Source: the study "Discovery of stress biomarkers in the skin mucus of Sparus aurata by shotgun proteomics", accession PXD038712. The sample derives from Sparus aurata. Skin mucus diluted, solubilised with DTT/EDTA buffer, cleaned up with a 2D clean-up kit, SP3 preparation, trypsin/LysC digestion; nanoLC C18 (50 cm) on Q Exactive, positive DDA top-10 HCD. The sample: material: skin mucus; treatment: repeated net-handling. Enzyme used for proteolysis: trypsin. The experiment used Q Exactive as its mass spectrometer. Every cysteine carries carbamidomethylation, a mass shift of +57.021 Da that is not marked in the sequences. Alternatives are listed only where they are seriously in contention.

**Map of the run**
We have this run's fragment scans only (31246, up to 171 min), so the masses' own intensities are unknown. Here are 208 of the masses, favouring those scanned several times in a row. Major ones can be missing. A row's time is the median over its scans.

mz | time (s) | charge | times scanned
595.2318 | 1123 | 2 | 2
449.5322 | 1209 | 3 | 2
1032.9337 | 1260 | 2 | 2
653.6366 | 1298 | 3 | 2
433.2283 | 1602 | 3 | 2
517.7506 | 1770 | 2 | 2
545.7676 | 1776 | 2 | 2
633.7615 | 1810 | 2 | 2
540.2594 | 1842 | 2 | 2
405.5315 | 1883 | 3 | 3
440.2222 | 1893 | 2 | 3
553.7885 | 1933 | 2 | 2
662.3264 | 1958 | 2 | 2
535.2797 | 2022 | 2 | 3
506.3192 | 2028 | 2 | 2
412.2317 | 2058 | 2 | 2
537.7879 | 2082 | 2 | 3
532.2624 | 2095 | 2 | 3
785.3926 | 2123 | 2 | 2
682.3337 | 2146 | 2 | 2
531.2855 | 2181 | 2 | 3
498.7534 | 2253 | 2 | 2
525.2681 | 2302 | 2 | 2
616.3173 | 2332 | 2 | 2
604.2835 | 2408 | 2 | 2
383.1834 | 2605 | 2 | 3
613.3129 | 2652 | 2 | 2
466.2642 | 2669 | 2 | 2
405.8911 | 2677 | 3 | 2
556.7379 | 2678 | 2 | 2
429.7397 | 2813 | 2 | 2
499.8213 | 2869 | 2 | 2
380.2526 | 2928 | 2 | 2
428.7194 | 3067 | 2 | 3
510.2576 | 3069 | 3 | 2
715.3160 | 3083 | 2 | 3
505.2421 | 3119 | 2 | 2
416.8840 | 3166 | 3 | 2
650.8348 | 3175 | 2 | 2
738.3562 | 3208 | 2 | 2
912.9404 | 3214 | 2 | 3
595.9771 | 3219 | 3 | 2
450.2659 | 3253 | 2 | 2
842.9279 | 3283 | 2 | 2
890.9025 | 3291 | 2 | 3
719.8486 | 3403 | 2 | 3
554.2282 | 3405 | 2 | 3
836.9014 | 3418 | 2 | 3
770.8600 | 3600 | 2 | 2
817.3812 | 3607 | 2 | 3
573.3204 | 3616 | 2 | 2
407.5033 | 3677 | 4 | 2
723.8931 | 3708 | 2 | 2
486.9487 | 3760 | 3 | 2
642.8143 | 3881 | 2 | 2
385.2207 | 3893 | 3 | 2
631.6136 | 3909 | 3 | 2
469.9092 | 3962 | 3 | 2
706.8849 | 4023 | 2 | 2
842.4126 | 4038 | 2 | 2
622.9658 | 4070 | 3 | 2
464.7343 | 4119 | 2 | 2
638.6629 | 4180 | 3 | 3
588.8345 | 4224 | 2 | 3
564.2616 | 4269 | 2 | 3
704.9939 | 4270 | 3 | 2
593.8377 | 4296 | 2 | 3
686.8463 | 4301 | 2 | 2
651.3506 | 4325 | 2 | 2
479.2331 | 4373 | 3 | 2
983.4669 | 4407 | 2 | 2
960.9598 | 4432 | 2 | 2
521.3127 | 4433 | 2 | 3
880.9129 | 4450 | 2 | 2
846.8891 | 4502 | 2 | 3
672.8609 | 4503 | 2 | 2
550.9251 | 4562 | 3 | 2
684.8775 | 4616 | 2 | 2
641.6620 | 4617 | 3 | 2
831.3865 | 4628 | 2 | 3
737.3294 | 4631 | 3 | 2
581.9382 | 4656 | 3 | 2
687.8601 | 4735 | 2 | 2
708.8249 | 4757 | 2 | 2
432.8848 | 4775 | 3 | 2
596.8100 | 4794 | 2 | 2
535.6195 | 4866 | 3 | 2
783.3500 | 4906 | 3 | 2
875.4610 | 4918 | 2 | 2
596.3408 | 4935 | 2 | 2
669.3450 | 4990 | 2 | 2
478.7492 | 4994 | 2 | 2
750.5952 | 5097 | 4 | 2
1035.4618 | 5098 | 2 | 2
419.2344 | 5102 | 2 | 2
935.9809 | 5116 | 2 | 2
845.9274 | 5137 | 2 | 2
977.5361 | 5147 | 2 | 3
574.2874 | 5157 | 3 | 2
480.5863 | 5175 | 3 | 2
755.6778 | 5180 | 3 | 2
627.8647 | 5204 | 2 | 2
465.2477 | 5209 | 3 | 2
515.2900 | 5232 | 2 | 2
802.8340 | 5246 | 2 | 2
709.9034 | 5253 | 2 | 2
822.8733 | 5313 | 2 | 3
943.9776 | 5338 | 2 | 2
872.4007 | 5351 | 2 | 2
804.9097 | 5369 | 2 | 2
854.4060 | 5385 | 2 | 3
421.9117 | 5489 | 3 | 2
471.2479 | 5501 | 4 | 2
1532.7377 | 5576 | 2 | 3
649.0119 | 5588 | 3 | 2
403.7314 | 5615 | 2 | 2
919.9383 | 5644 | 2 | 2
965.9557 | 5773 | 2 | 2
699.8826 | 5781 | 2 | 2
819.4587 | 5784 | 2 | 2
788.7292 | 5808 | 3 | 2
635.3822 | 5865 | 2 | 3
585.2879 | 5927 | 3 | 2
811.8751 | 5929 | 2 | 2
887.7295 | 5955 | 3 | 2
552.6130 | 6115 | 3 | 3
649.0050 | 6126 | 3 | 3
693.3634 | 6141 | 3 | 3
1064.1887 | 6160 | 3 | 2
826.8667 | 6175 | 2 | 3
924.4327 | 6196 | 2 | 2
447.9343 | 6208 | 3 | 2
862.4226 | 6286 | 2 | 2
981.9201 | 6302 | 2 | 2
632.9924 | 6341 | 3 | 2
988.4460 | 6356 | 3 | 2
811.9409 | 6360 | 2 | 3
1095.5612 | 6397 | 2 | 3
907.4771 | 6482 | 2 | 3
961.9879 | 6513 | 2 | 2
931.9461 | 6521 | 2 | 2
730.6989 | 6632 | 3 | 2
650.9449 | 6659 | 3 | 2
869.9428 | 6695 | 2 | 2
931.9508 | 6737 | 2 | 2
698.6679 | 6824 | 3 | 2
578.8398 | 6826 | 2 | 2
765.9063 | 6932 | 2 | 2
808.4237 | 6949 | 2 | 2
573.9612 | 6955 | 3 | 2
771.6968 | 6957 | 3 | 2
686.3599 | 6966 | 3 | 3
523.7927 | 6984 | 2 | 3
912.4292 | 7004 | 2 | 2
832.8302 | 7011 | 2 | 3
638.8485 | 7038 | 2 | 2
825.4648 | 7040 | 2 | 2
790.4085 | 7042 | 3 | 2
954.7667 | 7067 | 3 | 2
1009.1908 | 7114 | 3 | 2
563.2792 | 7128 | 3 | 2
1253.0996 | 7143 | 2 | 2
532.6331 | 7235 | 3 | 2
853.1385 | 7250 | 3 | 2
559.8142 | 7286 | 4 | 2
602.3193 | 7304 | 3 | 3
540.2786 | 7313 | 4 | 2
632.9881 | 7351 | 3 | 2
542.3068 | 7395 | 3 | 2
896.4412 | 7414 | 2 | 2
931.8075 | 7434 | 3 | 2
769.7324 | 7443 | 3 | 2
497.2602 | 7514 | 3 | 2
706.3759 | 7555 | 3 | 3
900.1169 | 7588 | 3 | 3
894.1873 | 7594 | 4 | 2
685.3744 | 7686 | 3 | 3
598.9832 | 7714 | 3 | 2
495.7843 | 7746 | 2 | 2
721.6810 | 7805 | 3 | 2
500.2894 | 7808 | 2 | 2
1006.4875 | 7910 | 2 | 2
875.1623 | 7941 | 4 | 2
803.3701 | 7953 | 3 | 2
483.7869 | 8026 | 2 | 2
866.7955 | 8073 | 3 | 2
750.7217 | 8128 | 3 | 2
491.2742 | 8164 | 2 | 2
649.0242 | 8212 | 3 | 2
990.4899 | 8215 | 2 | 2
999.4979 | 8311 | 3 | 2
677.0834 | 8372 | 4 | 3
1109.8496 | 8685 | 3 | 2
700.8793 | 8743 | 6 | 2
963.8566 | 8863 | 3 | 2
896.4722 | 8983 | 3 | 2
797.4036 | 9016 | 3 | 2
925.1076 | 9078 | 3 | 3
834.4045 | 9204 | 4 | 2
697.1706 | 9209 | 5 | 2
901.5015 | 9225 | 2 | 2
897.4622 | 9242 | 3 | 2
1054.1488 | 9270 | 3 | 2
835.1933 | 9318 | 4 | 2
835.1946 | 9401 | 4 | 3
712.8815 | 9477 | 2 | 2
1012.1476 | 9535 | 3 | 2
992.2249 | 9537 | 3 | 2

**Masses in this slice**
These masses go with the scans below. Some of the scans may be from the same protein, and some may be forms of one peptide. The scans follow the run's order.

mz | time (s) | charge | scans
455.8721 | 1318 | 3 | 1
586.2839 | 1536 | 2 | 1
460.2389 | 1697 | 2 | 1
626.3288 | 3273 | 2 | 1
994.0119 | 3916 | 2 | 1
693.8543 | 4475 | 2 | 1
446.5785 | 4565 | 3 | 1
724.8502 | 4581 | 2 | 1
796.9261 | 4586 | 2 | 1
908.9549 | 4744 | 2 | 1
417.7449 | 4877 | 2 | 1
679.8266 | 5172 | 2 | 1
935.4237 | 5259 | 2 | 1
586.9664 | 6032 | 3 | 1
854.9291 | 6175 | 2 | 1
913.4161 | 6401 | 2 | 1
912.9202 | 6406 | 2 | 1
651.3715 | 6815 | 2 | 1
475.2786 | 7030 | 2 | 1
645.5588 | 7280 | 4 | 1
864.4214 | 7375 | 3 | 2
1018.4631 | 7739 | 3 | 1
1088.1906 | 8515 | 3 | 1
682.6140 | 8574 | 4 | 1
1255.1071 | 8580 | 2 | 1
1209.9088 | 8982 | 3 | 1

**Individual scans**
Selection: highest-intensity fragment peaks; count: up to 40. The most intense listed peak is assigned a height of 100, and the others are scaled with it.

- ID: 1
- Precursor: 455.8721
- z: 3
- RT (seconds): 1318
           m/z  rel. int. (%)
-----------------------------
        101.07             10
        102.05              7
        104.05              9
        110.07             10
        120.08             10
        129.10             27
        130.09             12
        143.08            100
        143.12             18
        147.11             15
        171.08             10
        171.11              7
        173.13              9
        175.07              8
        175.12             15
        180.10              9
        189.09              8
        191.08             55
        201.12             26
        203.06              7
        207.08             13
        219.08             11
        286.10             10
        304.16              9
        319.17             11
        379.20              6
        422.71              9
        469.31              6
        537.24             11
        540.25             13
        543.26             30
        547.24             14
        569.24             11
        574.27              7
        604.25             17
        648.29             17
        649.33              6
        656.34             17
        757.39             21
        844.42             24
Candidates:
1) SMDSTSTLSHGSR (almost certain)
Protein: Vasodilator-stimulated phosphoprotein (vaspb, A0A671V2Q8)
Assigned peaks: 175.12 y1 | 319.17 y3 | 543.26 y5 | 656.34 y6 | 757.39 y7 | 379.20 y7^2+ | 844.42 y8 | 422.71 y8^2+ | 574.27 y11^2+ | 219.08 b2 | 191.08 a2 | 104.05 immonium M | 110.07 immonium H

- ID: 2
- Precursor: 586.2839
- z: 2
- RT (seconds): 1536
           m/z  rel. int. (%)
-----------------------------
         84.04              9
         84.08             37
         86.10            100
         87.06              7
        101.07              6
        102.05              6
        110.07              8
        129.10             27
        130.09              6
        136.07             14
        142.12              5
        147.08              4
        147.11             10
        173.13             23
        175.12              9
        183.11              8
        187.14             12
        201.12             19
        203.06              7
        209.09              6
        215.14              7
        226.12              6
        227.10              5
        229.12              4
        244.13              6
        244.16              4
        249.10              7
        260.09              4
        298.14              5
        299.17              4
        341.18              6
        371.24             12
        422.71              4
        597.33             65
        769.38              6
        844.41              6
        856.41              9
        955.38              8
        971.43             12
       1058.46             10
Candidates:
1) LSDSGDPEPVR (almost certain)
Protein: Ubiquitin-associated protein 1 (UBAP1, A0A671U4E3)
Assigned peaks: 175.12 y1 | 371.24 y3 | 597.33 y5 | 299.17 y5^2+ | 769.38 y7 | 856.41 y8 | 971.43 y9 | 1058.46 y10 | 201.12 b2 | 183.11 b2-H2O | 298.14 b3-H2O | 173.13 a2 | 203.06 internal-SD | 209.09 internal-PE-H2O | 227.10 internal-PE | 260.09 internal-DSG | 84.04 immonium E-H2O | 86.10 immonium L/I | 102.05 immonium E

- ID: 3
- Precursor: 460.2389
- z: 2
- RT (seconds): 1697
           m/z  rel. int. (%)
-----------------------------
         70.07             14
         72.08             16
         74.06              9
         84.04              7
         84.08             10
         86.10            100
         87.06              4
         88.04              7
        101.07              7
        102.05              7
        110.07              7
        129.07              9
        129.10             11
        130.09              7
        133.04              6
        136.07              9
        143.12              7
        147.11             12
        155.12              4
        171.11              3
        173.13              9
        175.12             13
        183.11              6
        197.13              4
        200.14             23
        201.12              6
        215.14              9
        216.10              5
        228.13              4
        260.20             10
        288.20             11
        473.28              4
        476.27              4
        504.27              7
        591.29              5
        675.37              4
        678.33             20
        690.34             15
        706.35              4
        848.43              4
Candidates:
1) AGLSDSEIK (almost certain)
Protein: Glutathione S-transferase kappa (gstk1, A0A671WAQ9)
Assigned peaks: 147.11 y1 | 260.20 y2 | 476.27 y4 | 591.29 y5 | 678.33 y6 | 848.43 y8 | 129.07 b2 | 129.10 y1-H2O | 130.09 y1-NH3 | 101.07 a2 | 143.12 internal-GL-CO | 171.11 internal-GL | 173.13 internal-LS-CO | 183.11 internal-LS-H2O | 201.12 internal-LS | 84.04 immonium E-H2O | 84.08 immonium K-NH3 | 86.10 immonium L/I | 88.04 immonium D | 102.05 immonium E

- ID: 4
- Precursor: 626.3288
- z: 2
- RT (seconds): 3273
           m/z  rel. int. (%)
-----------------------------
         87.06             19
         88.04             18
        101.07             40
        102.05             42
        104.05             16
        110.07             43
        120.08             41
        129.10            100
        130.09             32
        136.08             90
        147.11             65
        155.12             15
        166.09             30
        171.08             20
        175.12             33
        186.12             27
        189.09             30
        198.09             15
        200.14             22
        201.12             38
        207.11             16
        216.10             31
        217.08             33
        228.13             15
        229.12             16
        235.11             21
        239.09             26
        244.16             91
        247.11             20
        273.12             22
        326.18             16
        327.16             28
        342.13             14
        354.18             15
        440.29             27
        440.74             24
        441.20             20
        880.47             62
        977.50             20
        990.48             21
Candidates:
1) QSGVPEDVPVPK (highly likely)
Protein: Cyclin-dependent kinase 12 (CDK12, A0A671XFR8)
Assigned peaks: 147.11 y1 | 244.16 y2 | 440.29 y4 | 880.47 y8 | 440.74 y8^2+ | 216.10 b2 | 273.12 b3 | 129.10 y1-H2O | 130.09 y1-NH3 | 198.09 b2-H2O | 354.18 b4-H2O | 990.48 b10-H2O | 101.07 a1 | 342.13 internal-PED | 441.20 internal-VPED | 88.04 immonium D | 102.05 immonium E

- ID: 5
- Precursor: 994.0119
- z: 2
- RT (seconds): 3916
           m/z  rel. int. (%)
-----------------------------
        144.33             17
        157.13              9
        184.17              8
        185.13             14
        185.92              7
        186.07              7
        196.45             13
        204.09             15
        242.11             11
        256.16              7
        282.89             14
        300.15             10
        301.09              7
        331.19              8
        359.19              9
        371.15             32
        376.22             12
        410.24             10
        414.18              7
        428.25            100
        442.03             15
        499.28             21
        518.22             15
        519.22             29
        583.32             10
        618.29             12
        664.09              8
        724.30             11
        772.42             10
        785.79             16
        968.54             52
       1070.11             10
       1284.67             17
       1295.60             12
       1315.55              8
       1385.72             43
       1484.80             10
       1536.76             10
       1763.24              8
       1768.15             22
Candidates:
1) ALASCVTSTQPVSSVAPPSK (almost certain)
Protein: RAD50-interacting protein 1 (RINT1, A0A671WJH8)
Assigned peaks: 331.19 y3 | 428.25 y4 | 499.28 y5 | 772.42 y8 | 968.54 y10 | 1284.67 y13 | 1385.72 y14 | 1484.80 y15 | 185.13 b2 | 256.16 b3 | 410.24 y4-H2O | 157.13 a2

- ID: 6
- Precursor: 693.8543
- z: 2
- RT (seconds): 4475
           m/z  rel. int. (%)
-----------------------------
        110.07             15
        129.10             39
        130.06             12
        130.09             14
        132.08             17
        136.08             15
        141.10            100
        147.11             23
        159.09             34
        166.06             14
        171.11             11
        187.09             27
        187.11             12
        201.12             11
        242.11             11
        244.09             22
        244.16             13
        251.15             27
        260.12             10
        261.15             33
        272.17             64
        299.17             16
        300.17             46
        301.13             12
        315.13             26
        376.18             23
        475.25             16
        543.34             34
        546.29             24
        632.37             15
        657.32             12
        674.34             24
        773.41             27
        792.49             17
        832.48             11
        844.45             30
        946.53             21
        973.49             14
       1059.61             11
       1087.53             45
Candidates:
1) LWNEAVQAVDNK (almost certain)
Protein: NADPH oxidase activator 1 (A0A671WS66)
Assigned peaks: 147.11 y1 | 261.15 y2 | 376.18 y3 | 475.25 y4 | 546.29 y5 | 674.34 y6 | 773.41 y7 | 844.45 y8 | 973.49 y9 | 1087.53 y10 | 300.17 b2 | 129.10 y1-H2O | 130.09 y1-NH3 | 657.32 y6-NH3 | 272.17 a2 | 171.11 internal-AV | 244.09 internal-NE | 299.17 internal-AVQ | 301.13 internal-WN | 315.13 internal-NEA | 159.09 immonium W

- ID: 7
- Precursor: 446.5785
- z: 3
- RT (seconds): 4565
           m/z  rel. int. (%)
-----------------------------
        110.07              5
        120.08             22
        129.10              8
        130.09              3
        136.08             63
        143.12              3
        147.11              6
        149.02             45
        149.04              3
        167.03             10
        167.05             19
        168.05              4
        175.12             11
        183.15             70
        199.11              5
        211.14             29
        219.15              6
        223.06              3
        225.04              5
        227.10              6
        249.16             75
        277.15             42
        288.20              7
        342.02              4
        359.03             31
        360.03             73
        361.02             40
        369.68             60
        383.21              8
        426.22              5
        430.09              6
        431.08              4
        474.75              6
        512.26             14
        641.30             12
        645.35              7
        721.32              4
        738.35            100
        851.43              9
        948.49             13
Candidates:
1) IYIPLPEEHAR (almost certain)
Protein: vesicle-fusing ATPase (VPS4B, A0A671YY05)
Assigned peaks: 175.12 y1 | 383.21 y3 | 512.26 y4 | 641.30 y5 | 738.35 y6 | 369.68 y6^2+ | 851.43 y7 | 426.22 y7^2+ | 948.49 y8 | 474.75 y8^2+ | 277.15 b2 | 721.32 y6-NH3 | 249.16 a2 | 183.15 internal-IP-CO | 199.11 internal-PE-CO | 211.14 internal-IP | 227.10 internal-PE | 110.07 immonium H | 136.08 immonium Y

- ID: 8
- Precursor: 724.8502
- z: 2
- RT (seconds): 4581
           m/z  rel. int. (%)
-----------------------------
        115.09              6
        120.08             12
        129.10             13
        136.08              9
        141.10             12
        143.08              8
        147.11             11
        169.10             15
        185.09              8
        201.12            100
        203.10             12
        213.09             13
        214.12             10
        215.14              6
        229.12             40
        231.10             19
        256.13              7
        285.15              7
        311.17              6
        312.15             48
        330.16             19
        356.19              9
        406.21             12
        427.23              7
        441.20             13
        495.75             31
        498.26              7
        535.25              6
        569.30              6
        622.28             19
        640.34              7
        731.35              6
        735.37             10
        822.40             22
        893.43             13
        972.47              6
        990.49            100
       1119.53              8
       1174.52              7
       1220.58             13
Candidates:
1) DITEPASLSEAGMK (almost certain)
Protein: Glutathione S-transferase kappa (gstk1, A0A671WAQ9)
Assigned peaks: 147.11 y1 | 406.21 y4 | 535.25 y5 | 622.28 y6 | 735.37 y7 | 822.40 y8 | 893.43 y9 | 990.49 y10 | 495.75 y10^2+ | 1119.53 y11 | 1220.58 y12 | 229.12 b2 | 330.16 b3 | 129.10 y1-H2O | 972.47 y10-H2O | 312.15 b3-H2O | 441.20 b4-H2O | 201.12 a2 | 141.10 internal-PA-CO | 169.10 internal-PA | 203.10 internal-TE-CO | 213.09 internal-TE-H2O | 215.14 internal-IT | 231.10 internal-TE | 256.13 internal-PAS

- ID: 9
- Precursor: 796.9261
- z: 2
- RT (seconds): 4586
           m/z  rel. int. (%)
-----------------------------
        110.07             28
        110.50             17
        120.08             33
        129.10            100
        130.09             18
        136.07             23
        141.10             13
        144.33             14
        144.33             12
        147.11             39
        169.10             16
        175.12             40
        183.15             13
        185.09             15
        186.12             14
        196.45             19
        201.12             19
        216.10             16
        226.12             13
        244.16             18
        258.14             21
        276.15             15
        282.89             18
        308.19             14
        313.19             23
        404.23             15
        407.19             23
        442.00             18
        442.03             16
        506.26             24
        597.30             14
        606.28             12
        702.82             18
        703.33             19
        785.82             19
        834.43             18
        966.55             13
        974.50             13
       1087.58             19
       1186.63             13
Candidates:
1) KFQNQLSGAIVMEK (almost certain)
Protein: vesicle-fusing ATPase (VPS4B, A0A671YY05)
Assigned peaks: 147.11 y1 | 276.15 y2 | 407.19 y3 | 506.26 y4 | 834.43 y8 | 404.23 b3 | 974.50 b9 | 1087.58 b10 | 129.10 y1-H2O | 130.09 y1-NH3 | 258.14 y2-H2O | 216.10 internal-SGA | 120.08 immonium F

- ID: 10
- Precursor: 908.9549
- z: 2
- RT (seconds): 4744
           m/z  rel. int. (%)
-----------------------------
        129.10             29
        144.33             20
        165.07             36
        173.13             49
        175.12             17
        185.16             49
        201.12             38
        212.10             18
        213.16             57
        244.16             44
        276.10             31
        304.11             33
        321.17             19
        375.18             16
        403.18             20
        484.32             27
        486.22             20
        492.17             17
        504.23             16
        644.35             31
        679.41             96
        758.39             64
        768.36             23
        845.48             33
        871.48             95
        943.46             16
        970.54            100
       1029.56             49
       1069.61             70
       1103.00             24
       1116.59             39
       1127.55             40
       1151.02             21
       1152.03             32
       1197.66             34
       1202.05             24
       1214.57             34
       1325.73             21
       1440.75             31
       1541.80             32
Candidates:
1) M(ox)QTDQQVVINCPIVR (almost certain)
Protein: Vasodilator-stimulated phosphoprotein (vaspb, A0A671V2Q8)
Assigned peaks: 175.12 y1 | 484.32 y4 | 644.35 y5 | 758.39 y6 | 871.48 y7 | 970.54 y8 | 1069.61 y9 | 1197.66 y10 | 1325.73 y11 | 1440.75 y12 | 1541.80 y13 | 276.10 b2 | 492.17 b4 | 212.10 b2-CH4SO

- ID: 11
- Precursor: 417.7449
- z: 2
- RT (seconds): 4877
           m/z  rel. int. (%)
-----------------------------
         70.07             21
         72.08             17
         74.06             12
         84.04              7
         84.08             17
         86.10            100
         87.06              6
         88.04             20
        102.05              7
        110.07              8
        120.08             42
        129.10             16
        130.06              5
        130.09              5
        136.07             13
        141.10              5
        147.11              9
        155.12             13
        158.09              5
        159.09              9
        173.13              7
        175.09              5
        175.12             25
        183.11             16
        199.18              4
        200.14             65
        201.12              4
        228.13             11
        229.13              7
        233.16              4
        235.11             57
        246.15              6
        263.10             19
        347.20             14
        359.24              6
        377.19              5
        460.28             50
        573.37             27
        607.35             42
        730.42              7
Candidates:
1) NLFTLAR (almost certain)
Protein: vesicle-fusing ATPase (VPS4B, A0A671YY05)
Assigned peaks: 175.12 y1 | 246.15 y2 | 359.24 y3 | 460.28 y4 | 607.35 y5 | 228.13 b2 | 158.09 y1-NH3 | 229.13 y2-NH3 | 87.06 a1 | 200.14 a2 | 347.20 a3 | 74.06 immonium T | 86.10 immonium L/I | 120.08 immonium F

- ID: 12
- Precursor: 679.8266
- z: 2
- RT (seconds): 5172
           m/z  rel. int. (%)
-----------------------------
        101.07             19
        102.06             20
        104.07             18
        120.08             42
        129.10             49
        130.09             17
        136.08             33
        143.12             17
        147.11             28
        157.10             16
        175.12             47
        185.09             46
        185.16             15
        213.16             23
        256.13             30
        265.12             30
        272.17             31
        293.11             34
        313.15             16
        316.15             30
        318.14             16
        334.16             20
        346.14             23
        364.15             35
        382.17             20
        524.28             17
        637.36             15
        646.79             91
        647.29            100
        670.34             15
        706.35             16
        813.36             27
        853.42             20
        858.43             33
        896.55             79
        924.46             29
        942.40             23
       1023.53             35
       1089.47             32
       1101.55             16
Candidates:
1) SQPSTGASPSSGAPK (less likely)
2) TEFKLNSYNDK (less likely)
Different peptides fit this precursor.
Protein: Chromobox homolog 6a (CBX6, A0A671W6Y2), if the peptide is right
Assigned peaks under the best match: 147.11 y1 | 858.43 y10 | 313.15 b3 | 813.36 b9 | 129.10 y1-H2O | 130.09 y1-NH3 | 382.17 b4-H2O | 101.07 immonium Q

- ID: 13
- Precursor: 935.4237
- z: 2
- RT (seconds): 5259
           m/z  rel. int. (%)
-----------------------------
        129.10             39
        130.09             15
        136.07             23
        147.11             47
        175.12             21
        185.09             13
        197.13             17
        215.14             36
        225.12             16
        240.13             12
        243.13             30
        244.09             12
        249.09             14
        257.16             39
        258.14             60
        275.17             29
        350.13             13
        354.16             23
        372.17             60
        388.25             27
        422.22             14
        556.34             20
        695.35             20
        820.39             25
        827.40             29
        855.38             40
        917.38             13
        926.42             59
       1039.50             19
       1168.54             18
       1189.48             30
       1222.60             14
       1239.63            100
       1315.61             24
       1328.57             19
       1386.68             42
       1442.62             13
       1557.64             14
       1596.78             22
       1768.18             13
Candidates:
1) IAQDNCELACCFIQK (highly likely)
Protein: CCR4-NOT transcription complex subunit 1 (CNOT1, A0A671VCP4)
Assigned peaks: 147.11 y1 | 275.17 y2 | 388.25 y3 | 695.35 y5 | 855.38 y6 | 926.42 y7 | 1039.50 y8 | 1168.54 y9 | 1328.57 y10 | 1442.62 y11 | 1557.64 y12 | 129.10 y1-H2O | 130.09 y1-NH3 | 257.16 y2-H2O | 258.14 y2-NH3
Likely co-fragmented peptide: EIEIFPAERDDAPIQK [z=2] - 243.13 b2 | 372.17 b3 | 556.34 y5 | 1239.63 y11 | 1315.61 b11 | 1596.78 b14

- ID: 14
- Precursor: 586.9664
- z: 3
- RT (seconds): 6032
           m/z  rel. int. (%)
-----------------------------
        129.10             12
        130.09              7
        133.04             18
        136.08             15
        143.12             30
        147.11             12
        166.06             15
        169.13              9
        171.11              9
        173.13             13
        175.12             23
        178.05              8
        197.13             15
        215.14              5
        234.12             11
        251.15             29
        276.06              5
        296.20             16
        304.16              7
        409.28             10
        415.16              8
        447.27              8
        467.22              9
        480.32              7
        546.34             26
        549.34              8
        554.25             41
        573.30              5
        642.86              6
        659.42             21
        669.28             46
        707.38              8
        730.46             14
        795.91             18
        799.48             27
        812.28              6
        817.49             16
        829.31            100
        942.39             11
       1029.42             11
Candidates:
1) IHPVVLASICDSYER (almost certain)
Protein: Eukaryotic translation initiation factor 3 subunit F (EIF3F, A0A671UPF0)
Assigned peaks: 175.12 y1 | 304.16 y2 | 467.22 y3 | 554.25 y4 | 669.28 y5 | 829.31 y6 | 415.16 y6^2+ | 942.39 y7 | 1029.42 y8 | 251.15 b2 | 447.27 b4 | 546.34 b5 | 659.42 b6 | 730.46 b7 | 817.49 b8 | 812.28 y6-NH3 | 799.48 b8-H2O | 169.13 internal-PV-CO | 197.13 internal-PV | 276.06 internal-CD | 296.20 internal-PVV | 409.28 internal-PVVL | 480.32 internal-PVVLA | 133.04 immonium C(cam) | 136.08 immonium Y

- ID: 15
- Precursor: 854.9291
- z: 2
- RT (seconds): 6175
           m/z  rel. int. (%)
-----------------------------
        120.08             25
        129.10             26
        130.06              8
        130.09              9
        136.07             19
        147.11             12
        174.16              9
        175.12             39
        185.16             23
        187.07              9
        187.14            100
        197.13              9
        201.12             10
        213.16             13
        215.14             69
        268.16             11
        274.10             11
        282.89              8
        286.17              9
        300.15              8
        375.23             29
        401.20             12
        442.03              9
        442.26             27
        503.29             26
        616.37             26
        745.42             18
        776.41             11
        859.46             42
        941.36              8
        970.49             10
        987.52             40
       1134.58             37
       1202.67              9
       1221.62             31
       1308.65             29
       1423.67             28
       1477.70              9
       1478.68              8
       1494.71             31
Candidates:
1) TLADSSFQNEIQSIR (almost certain)
Protein: FERM domain containing kindlin 3b (FERMT3, A0A671WZX9)
Assigned peaks: 175.12 y1 | 375.23 y3 | 503.29 y4 | 616.37 y5 | 745.42 y6 | 859.46 y7 | 987.52 y8 | 1134.58 y9 | 1221.62 y10 | 1308.65 y11 | 1423.67 y12 | 1494.71 y13 | 215.14 b2 | 286.17 b3 | 401.20 b4 | 970.49 y8-NH3 | 197.13 b2-H2O | 268.16 b3-H2O | 187.14 a2 | 187.07 internal-AD | 201.12 internal-SI | 274.10 internal-ADS | 300.15 internal-LAD | 442.26 internal-IQSI | 120.08 immonium F

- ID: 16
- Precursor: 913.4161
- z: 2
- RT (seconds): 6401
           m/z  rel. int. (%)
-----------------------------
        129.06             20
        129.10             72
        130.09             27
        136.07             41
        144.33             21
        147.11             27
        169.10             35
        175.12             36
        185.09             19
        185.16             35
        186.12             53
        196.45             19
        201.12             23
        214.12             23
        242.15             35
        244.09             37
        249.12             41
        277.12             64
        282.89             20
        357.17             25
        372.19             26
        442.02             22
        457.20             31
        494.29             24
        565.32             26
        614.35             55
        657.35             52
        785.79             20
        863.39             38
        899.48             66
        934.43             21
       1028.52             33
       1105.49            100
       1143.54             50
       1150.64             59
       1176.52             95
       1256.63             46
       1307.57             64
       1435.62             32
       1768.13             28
Candidates:
1) EFIQMAGNAGEMELER selected as M+1 (almost certain)
Protein: Mitochondrial-processing peptidase subunit alpha (PMPCA, A0A671Y6F8)
Assigned peaks: 175.12 y1 | 863.39 y7 | 934.43 y8 | 1105.49 y10 | 1176.52 y11 | 1307.57 y12 | 1435.62 y13 | 277.12 b2 | 372.19 b3-H2O | 249.12 a2

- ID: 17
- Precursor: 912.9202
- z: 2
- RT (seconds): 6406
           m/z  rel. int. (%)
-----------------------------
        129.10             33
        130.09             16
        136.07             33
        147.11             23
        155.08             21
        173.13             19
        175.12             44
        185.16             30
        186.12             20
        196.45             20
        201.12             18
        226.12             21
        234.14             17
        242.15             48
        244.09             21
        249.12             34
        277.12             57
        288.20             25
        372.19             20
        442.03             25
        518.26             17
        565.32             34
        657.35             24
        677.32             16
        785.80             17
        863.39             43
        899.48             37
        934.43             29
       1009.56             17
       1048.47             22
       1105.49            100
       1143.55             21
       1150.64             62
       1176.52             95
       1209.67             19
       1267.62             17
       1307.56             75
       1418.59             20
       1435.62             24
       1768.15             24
Candidates:
1) EFIQMAGNAGEMELER (almost certain)
Protein: Mitochondrial-processing peptidase subunit alpha (PMPCA, A0A671Y6F8)
Assigned peaks: 175.12 y1 | 677.32 y5 | 863.39 y7 | 934.43 y8 | 1048.47 y9 | 1105.49 y10 | 1176.52 y11 | 1307.56 y12 | 1435.62 y13 | 277.12 b2 | 518.26 b4 | 1418.59 y13-NH3 | 372.19 b3-H2O | 249.12 a2 | 242.15 internal-IQ

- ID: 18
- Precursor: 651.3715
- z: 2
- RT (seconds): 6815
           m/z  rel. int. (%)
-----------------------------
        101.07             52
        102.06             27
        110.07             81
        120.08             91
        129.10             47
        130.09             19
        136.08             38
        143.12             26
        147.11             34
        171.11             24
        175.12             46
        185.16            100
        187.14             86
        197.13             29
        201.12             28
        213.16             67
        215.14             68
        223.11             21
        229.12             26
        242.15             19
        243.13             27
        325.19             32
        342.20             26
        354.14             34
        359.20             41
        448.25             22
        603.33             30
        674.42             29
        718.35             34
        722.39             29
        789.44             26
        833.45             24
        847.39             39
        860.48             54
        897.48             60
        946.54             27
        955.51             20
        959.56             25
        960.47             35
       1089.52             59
Candidates:
1) LTQVADLLSSVR (highly likely)
Protein: eEF1A lysine and N-terminal methyltransferase (METTL13, A0A671UZ27)
Assigned peaks: 175.12 y1 | 448.25 y4 | 674.42 y6 | 789.44 y7 | 860.48 y8 | 959.56 y9 | 215.14 b2 | 197.13 b2-H2O | 325.19 b3-H2O | 187.14 a2 | 342.20 internal-DLL | 101.07 immonium Q

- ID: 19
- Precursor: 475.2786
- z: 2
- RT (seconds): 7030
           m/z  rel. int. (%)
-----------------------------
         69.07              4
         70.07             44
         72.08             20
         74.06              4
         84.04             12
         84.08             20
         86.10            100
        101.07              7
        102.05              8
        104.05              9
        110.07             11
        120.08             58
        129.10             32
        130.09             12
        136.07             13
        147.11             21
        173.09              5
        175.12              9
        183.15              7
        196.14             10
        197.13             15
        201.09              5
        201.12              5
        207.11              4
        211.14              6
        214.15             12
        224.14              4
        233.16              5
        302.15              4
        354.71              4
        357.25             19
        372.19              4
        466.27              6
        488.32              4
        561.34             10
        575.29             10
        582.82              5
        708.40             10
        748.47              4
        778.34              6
Candidates:
1) QLFGFPIK (almost certain)
Protein: CCR4-NOT transcription complex subunit 1 (CNOT1, A0A671VCP4)
Assigned peaks: 147.11 y1 | 357.25 y3 | 561.34 y5 | 708.40 y6 | 354.71 y6^2+ | 129.10 y1-H2O | 130.09 y1-NH3 | 224.14 b2-H2O | 372.19 b3-NH3 | 575.29 b5-H2O | 101.07 a1 | 214.15 a2 | 466.27 precursor-H2O^2+ | 183.15 internal-PI-CO | 211.14 internal-PI | 302.15 internal-GFP | 70.07 immonium P | 84.04 immonium Q-NH3 | 84.08 immonium K-NH3 | 86.10 immonium L/I | 120.08 immonium F

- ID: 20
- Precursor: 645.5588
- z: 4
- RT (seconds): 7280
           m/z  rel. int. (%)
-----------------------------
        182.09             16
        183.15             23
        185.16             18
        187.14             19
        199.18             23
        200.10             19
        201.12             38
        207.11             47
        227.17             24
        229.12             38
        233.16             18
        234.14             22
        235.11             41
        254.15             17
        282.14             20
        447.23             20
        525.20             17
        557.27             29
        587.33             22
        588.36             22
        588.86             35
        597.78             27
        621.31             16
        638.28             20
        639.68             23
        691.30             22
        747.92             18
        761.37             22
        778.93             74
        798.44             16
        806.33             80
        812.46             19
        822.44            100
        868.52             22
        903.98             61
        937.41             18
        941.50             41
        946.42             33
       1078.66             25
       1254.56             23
Candidates:
1) QAVEFLSNEGHIFSTIDEDHYK (highly likely)
Protein: Replication factor A protein 2 (RPA2, A0A671WS11)
Assigned peaks: 447.23 y3 | 691.30 y5 | 806.33 y6 | 1254.56 y10 | 946.42 y16^2+ | 200.10 b2 | 937.41 y16-H2O^2+ | 182.09 b2-H2O | 282.14 b3-NH3 | 557.27 b5-H2O | 597.78 b11-H2O^2+

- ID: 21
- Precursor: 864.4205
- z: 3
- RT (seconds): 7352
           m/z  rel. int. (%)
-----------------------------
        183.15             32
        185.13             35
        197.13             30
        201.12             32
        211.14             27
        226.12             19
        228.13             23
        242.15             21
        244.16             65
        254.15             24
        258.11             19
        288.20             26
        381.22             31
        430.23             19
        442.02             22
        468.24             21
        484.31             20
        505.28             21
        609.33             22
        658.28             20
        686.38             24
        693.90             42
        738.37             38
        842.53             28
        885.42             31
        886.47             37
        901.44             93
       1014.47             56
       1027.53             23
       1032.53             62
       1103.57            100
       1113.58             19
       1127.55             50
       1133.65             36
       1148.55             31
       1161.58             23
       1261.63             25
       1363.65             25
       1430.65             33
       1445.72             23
Candidates:
1) KLEIDNGDELTSDFLYEEVHPK (almost certain)
Protein: Twinfilin-1 (TWF1, A0A671YCK4)
Assigned peaks: 244.16 y2 | 381.22 y3 | 609.33 y5 | 738.37 y6 | 901.44 y7 | 1161.58 y9 | 1363.65 y11 | 484.31 b4 | 885.42 b8 | 1014.47 b9 | 1127.55 b10 | 1430.65 b13

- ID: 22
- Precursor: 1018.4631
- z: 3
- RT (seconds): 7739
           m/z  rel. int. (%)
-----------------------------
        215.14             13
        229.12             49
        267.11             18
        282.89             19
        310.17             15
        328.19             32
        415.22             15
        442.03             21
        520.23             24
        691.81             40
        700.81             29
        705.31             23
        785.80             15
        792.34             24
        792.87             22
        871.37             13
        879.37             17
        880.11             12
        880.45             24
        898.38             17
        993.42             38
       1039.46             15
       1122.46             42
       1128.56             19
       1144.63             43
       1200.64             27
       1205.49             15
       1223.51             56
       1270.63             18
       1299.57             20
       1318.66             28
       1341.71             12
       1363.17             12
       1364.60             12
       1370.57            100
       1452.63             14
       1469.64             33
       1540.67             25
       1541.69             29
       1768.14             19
Candidates:
1) EHPFTMQSVGGQTLAVFTENSSGQSEER (highly likely)
Protein: General transcription factor IIF subunit 2 (GTF2F2, A0A671Y1D5)
Assigned peaks: 520.23 y4 | 705.31 y6 | 792.34 y7 | 879.37 y8 | 993.42 y9 | 1122.46 y10 | 1223.51 y11 | 1370.57 y12 | 1469.64 y13 | 1540.67 y14 | 267.11 b2 | 871.37 b7 | 1299.57 b12 | 700.81 b13^2+ | 792.87 b15^2+ | 1205.49 y11-H2O | 1039.46 b9-H2O | 691.81 b13-H2O^2+ | 215.14 internal-TL | 1541.69 y14 M+1

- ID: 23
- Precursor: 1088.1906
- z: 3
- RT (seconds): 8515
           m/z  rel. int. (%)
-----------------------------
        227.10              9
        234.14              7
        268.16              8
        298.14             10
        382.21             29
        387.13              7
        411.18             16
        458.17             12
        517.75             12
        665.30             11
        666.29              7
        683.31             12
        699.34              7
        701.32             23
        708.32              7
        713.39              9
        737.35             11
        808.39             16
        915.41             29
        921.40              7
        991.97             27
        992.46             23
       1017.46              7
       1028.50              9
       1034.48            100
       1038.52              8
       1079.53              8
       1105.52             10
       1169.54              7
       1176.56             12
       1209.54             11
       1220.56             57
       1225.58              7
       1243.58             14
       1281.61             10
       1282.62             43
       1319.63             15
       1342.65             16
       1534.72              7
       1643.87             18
Candidates:
1) MSTPGLNPPTFQQTDLSQVWPEANQNFSK (highly likely)
Protein: CCR4-NOT transcription complex subunit 1 (CNOT1, A0A671VCP4)
Assigned peaks: 234.14 y2 | 737.35 y6 | 808.39 y7 | 1034.48 y9 | 517.75 y9^2+ | 1220.56 y10 | 1319.63 y11 | 1534.72 y13 | 1281.61 y22^2+ | 701.32 b7 | 1017.46 y9-NH3 | 683.31 b7-H2O | 227.10 internal-PE | 268.16 internal-PGL | 298.14 internal-PEA | 382.21 internal-PGLN | 699.34 internal-PPTFQQ

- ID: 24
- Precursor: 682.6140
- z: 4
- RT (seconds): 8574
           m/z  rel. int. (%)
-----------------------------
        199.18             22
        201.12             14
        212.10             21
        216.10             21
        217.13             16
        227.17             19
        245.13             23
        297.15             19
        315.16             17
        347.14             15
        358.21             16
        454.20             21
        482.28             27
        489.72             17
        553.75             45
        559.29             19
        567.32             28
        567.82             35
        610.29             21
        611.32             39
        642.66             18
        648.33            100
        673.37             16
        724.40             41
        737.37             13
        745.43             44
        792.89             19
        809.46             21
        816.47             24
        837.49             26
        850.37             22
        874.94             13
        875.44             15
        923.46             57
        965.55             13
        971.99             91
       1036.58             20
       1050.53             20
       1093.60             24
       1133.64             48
Candidates:
1) VSQMLILPPFQGEGHGAQLLEAVHR (almost certain)
Protein: Histone acetyltransferase type B catalytic subunit (HAT1, A0A671YRA1)
Assigned peaks: 482.28 y4 | 611.32 y5 | 724.40 y6 | 837.49 y7 | 965.55 y8 | 1036.58 y9 | 1093.60 y10 | 737.37 y14^2+ | 874.94 y16^2+ | 923.46 y17^2+ | 971.99 y18^2+ | 648.33 y18^3+ | 315.16 b3 | 559.29 b5 | 792.89 y15-NH3^2+ | 297.15 b3-H2O | 199.18 internal-LI-CO | 216.10 internal-SQ | 217.13 internal-ML-CO | 227.17 internal-LI | 245.13 internal-ML | 347.14 internal-SQM | 358.21 internal-MLI | 875.44 y16^2+ M+1

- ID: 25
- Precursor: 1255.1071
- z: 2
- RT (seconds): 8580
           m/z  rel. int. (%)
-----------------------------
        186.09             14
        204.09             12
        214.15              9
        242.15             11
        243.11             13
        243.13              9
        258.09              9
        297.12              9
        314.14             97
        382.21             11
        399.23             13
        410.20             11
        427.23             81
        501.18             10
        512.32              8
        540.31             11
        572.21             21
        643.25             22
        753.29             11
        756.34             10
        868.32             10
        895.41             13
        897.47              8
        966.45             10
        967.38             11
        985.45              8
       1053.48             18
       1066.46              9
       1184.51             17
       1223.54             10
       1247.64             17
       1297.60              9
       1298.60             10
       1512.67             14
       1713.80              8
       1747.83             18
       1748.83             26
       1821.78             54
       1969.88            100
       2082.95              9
Candidates:
1) ANQIIPCTVSQLMSASQADEAFK (highly likely)
Protein: Replication factor A protein 2 (RPA2, A0A671WS11)
Assigned peaks: 895.41 y8 | 966.45 y9 | 1053.48 y10 | 1184.51 y11 | 1297.60 y12 | 1512.67 y14 | 1969.88 y18 | 985.45 y18^2+ | 2082.95 y19 | 186.09 b2 | 314.14 b3 | 427.23 b4 | 540.31 b5 | 297.12 b3-NH3 | 410.20 b4-NH3 | 399.23 a4 | 512.32 a5 | 214.15 internal-QI-CO | 242.15 internal-QI | 243.11 internal-NQ | 258.09 internal-PC | 1298.60 y12 M+1

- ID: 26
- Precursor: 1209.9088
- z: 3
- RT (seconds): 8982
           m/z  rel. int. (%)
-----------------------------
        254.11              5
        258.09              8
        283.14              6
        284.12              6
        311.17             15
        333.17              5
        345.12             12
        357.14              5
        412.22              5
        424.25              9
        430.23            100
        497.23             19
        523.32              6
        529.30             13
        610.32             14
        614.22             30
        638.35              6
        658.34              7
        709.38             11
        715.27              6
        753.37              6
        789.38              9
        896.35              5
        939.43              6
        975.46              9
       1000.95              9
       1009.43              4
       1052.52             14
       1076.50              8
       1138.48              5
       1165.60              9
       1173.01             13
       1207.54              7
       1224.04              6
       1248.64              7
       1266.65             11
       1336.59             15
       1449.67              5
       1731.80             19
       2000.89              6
Candidates:
1) ADPNVIVDDLLTP(ox)CSPGDPNAIEMTWMEVPGEK selected as M+1 (more likely than not)
2) ADPNVIVDDLLTPCSP(ox)GDPNAIEMTWMEVPGEK selected as M+1 (less likely)
The site of the modification is ambiguous.
Protein: vesicle-fusing ATPase (VPS4B, A0A671YY05)
Assigned peaks under the best match: 333.17 y3 | 430.23 y4 | 529.30 y5 | 658.34 y6 | 789.38 y7 | 975.46 y8 | 1076.50 y9 | 1207.54 y10 | 1336.59 y11 | 1449.67 y12 | 1731.80 y15 | 2000.89 y18 | 1000.95 y18^2+ | 284.12 b3 | 497.23 b5 | 610.32 b6 | 709.38 b7 | 939.43 b9 | 1052.52 b10 | 1165.60 b11 | 1266.65 b12 | 412.22 y4-H2O | 1248.64 b12-H2O | 283.14 internal-PNA | 311.17 internal-PNV | 345.12 internal-CSP | 357.14 internal-SPGD | 424.25 internal-PNVI | 523.32 internal-PNVIV | 638.35 internal-PNVIVD

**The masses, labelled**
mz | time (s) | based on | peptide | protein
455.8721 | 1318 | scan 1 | SMDSTSTLSHGSR | vaspb
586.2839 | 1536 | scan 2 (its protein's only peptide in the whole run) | LSDSGDPEPVR | UBAP1 (rests on one peptide)
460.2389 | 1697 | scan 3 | AGLSDSEIK | gstk1
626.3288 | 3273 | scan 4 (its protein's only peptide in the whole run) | QSGVPEDVPVPK | CDK12 (rests on one peptide)
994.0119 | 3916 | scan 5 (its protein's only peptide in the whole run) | ALASCVTSTQPVSSVAPPSK | RINT1 (rests on one peptide)
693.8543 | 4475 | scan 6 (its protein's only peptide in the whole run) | LWNEAVQAVDNK | NADPH oxidase activator 1 (A0A671WS66) (rests on one peptide)
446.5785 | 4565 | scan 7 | IYIPLPEEHAR | VPS4B
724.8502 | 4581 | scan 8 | DITEPASLSEAGMK | gstk1
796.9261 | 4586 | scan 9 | KFQNQLSGAIVMEK | VPS4B
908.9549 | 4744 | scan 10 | M(ox)QTDQQVVINCPIVR | vaspb
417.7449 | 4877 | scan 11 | NLFTLAR | VPS4B
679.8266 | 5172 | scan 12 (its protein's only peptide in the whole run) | SQPSTGASPSSGAPK (only a guess) | CBX6, if the peptide is right (rests on one peptide)
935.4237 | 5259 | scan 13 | IAQDNCELACCFIQK | CNOT1
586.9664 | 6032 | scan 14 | IHPVVLASICDSYER | EIF3F
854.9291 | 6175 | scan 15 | TLADSSFQNEIQSIR | FERMT3
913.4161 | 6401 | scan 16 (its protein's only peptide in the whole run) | EFIQMAGNAGEMELER selected as M+1 | PMPCA (rests on one peptide)
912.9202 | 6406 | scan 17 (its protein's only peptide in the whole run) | EFIQMAGNAGEMELER | PMPCA (rests on one peptide)
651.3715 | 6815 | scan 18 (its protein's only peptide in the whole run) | LTQVADLLSSVR | METTL13 (rests on one peptide)
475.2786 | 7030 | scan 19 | QLFGFPIK | CNOT1
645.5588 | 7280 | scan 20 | QAVEFLSNEGHIFSTIDEDHYK | RPA2
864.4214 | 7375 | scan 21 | KLEIDNGDELTSDFLYEEVHPK | TWF1
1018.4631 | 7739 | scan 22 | EHPFTMQSVGGQTLAVFTENSSGQSEER | GTF2F2
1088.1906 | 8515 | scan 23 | MSTPGLNPPTFQQTDLSQVWPEANQNFSK | CNOT1
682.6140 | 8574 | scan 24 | VSQMLILPPFQGEGHGAQLLEAVHR | HAT1
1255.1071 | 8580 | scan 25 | ANQIIPCTVSQLMSASQADEAFK | RPA2
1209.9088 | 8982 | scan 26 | ADPNVIVDDLLTP(ox)CSPGDPNAIEMTWMEVPGEK selected as M+1 (site uncertain) | VPS4B

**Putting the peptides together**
- Scans 1 and 10: 2 peptides of Vasodilator-stimulated phosphoprotein (vaspb, A0A671V2Q8). These scans cover residues 54-68 and 361-373 of its 426 residues.
- Scans 3 and 8: 2 peptides of Glutathione S-transferase kappa (gstk1, A0A671WAQ9). These scans cover residues 133-155 of its 227 residues.
- Scans 7, 9, 11 and 26: 4 peptides of vesicle-fusing ATPase (VPS4B, A0A671YY05). These scans cover residues 196-209, 299-305, 377-387 and 452-484 of its 525 residues.
- Scans 13, 19 and 23: 3 peptides of CCR4-NOT transcription complex subunit 1 (CNOT1, A0A671VCP4). These scans cover residues 450-457, 786-814 and 1475-1489 of its 2357 residues.
- Scans 20 and 25: 2 peptides of Replication factor A protein 2 (RPA2, A0A671WS11). These scans cover residues 55-77 and 264-285 of its 291 residues.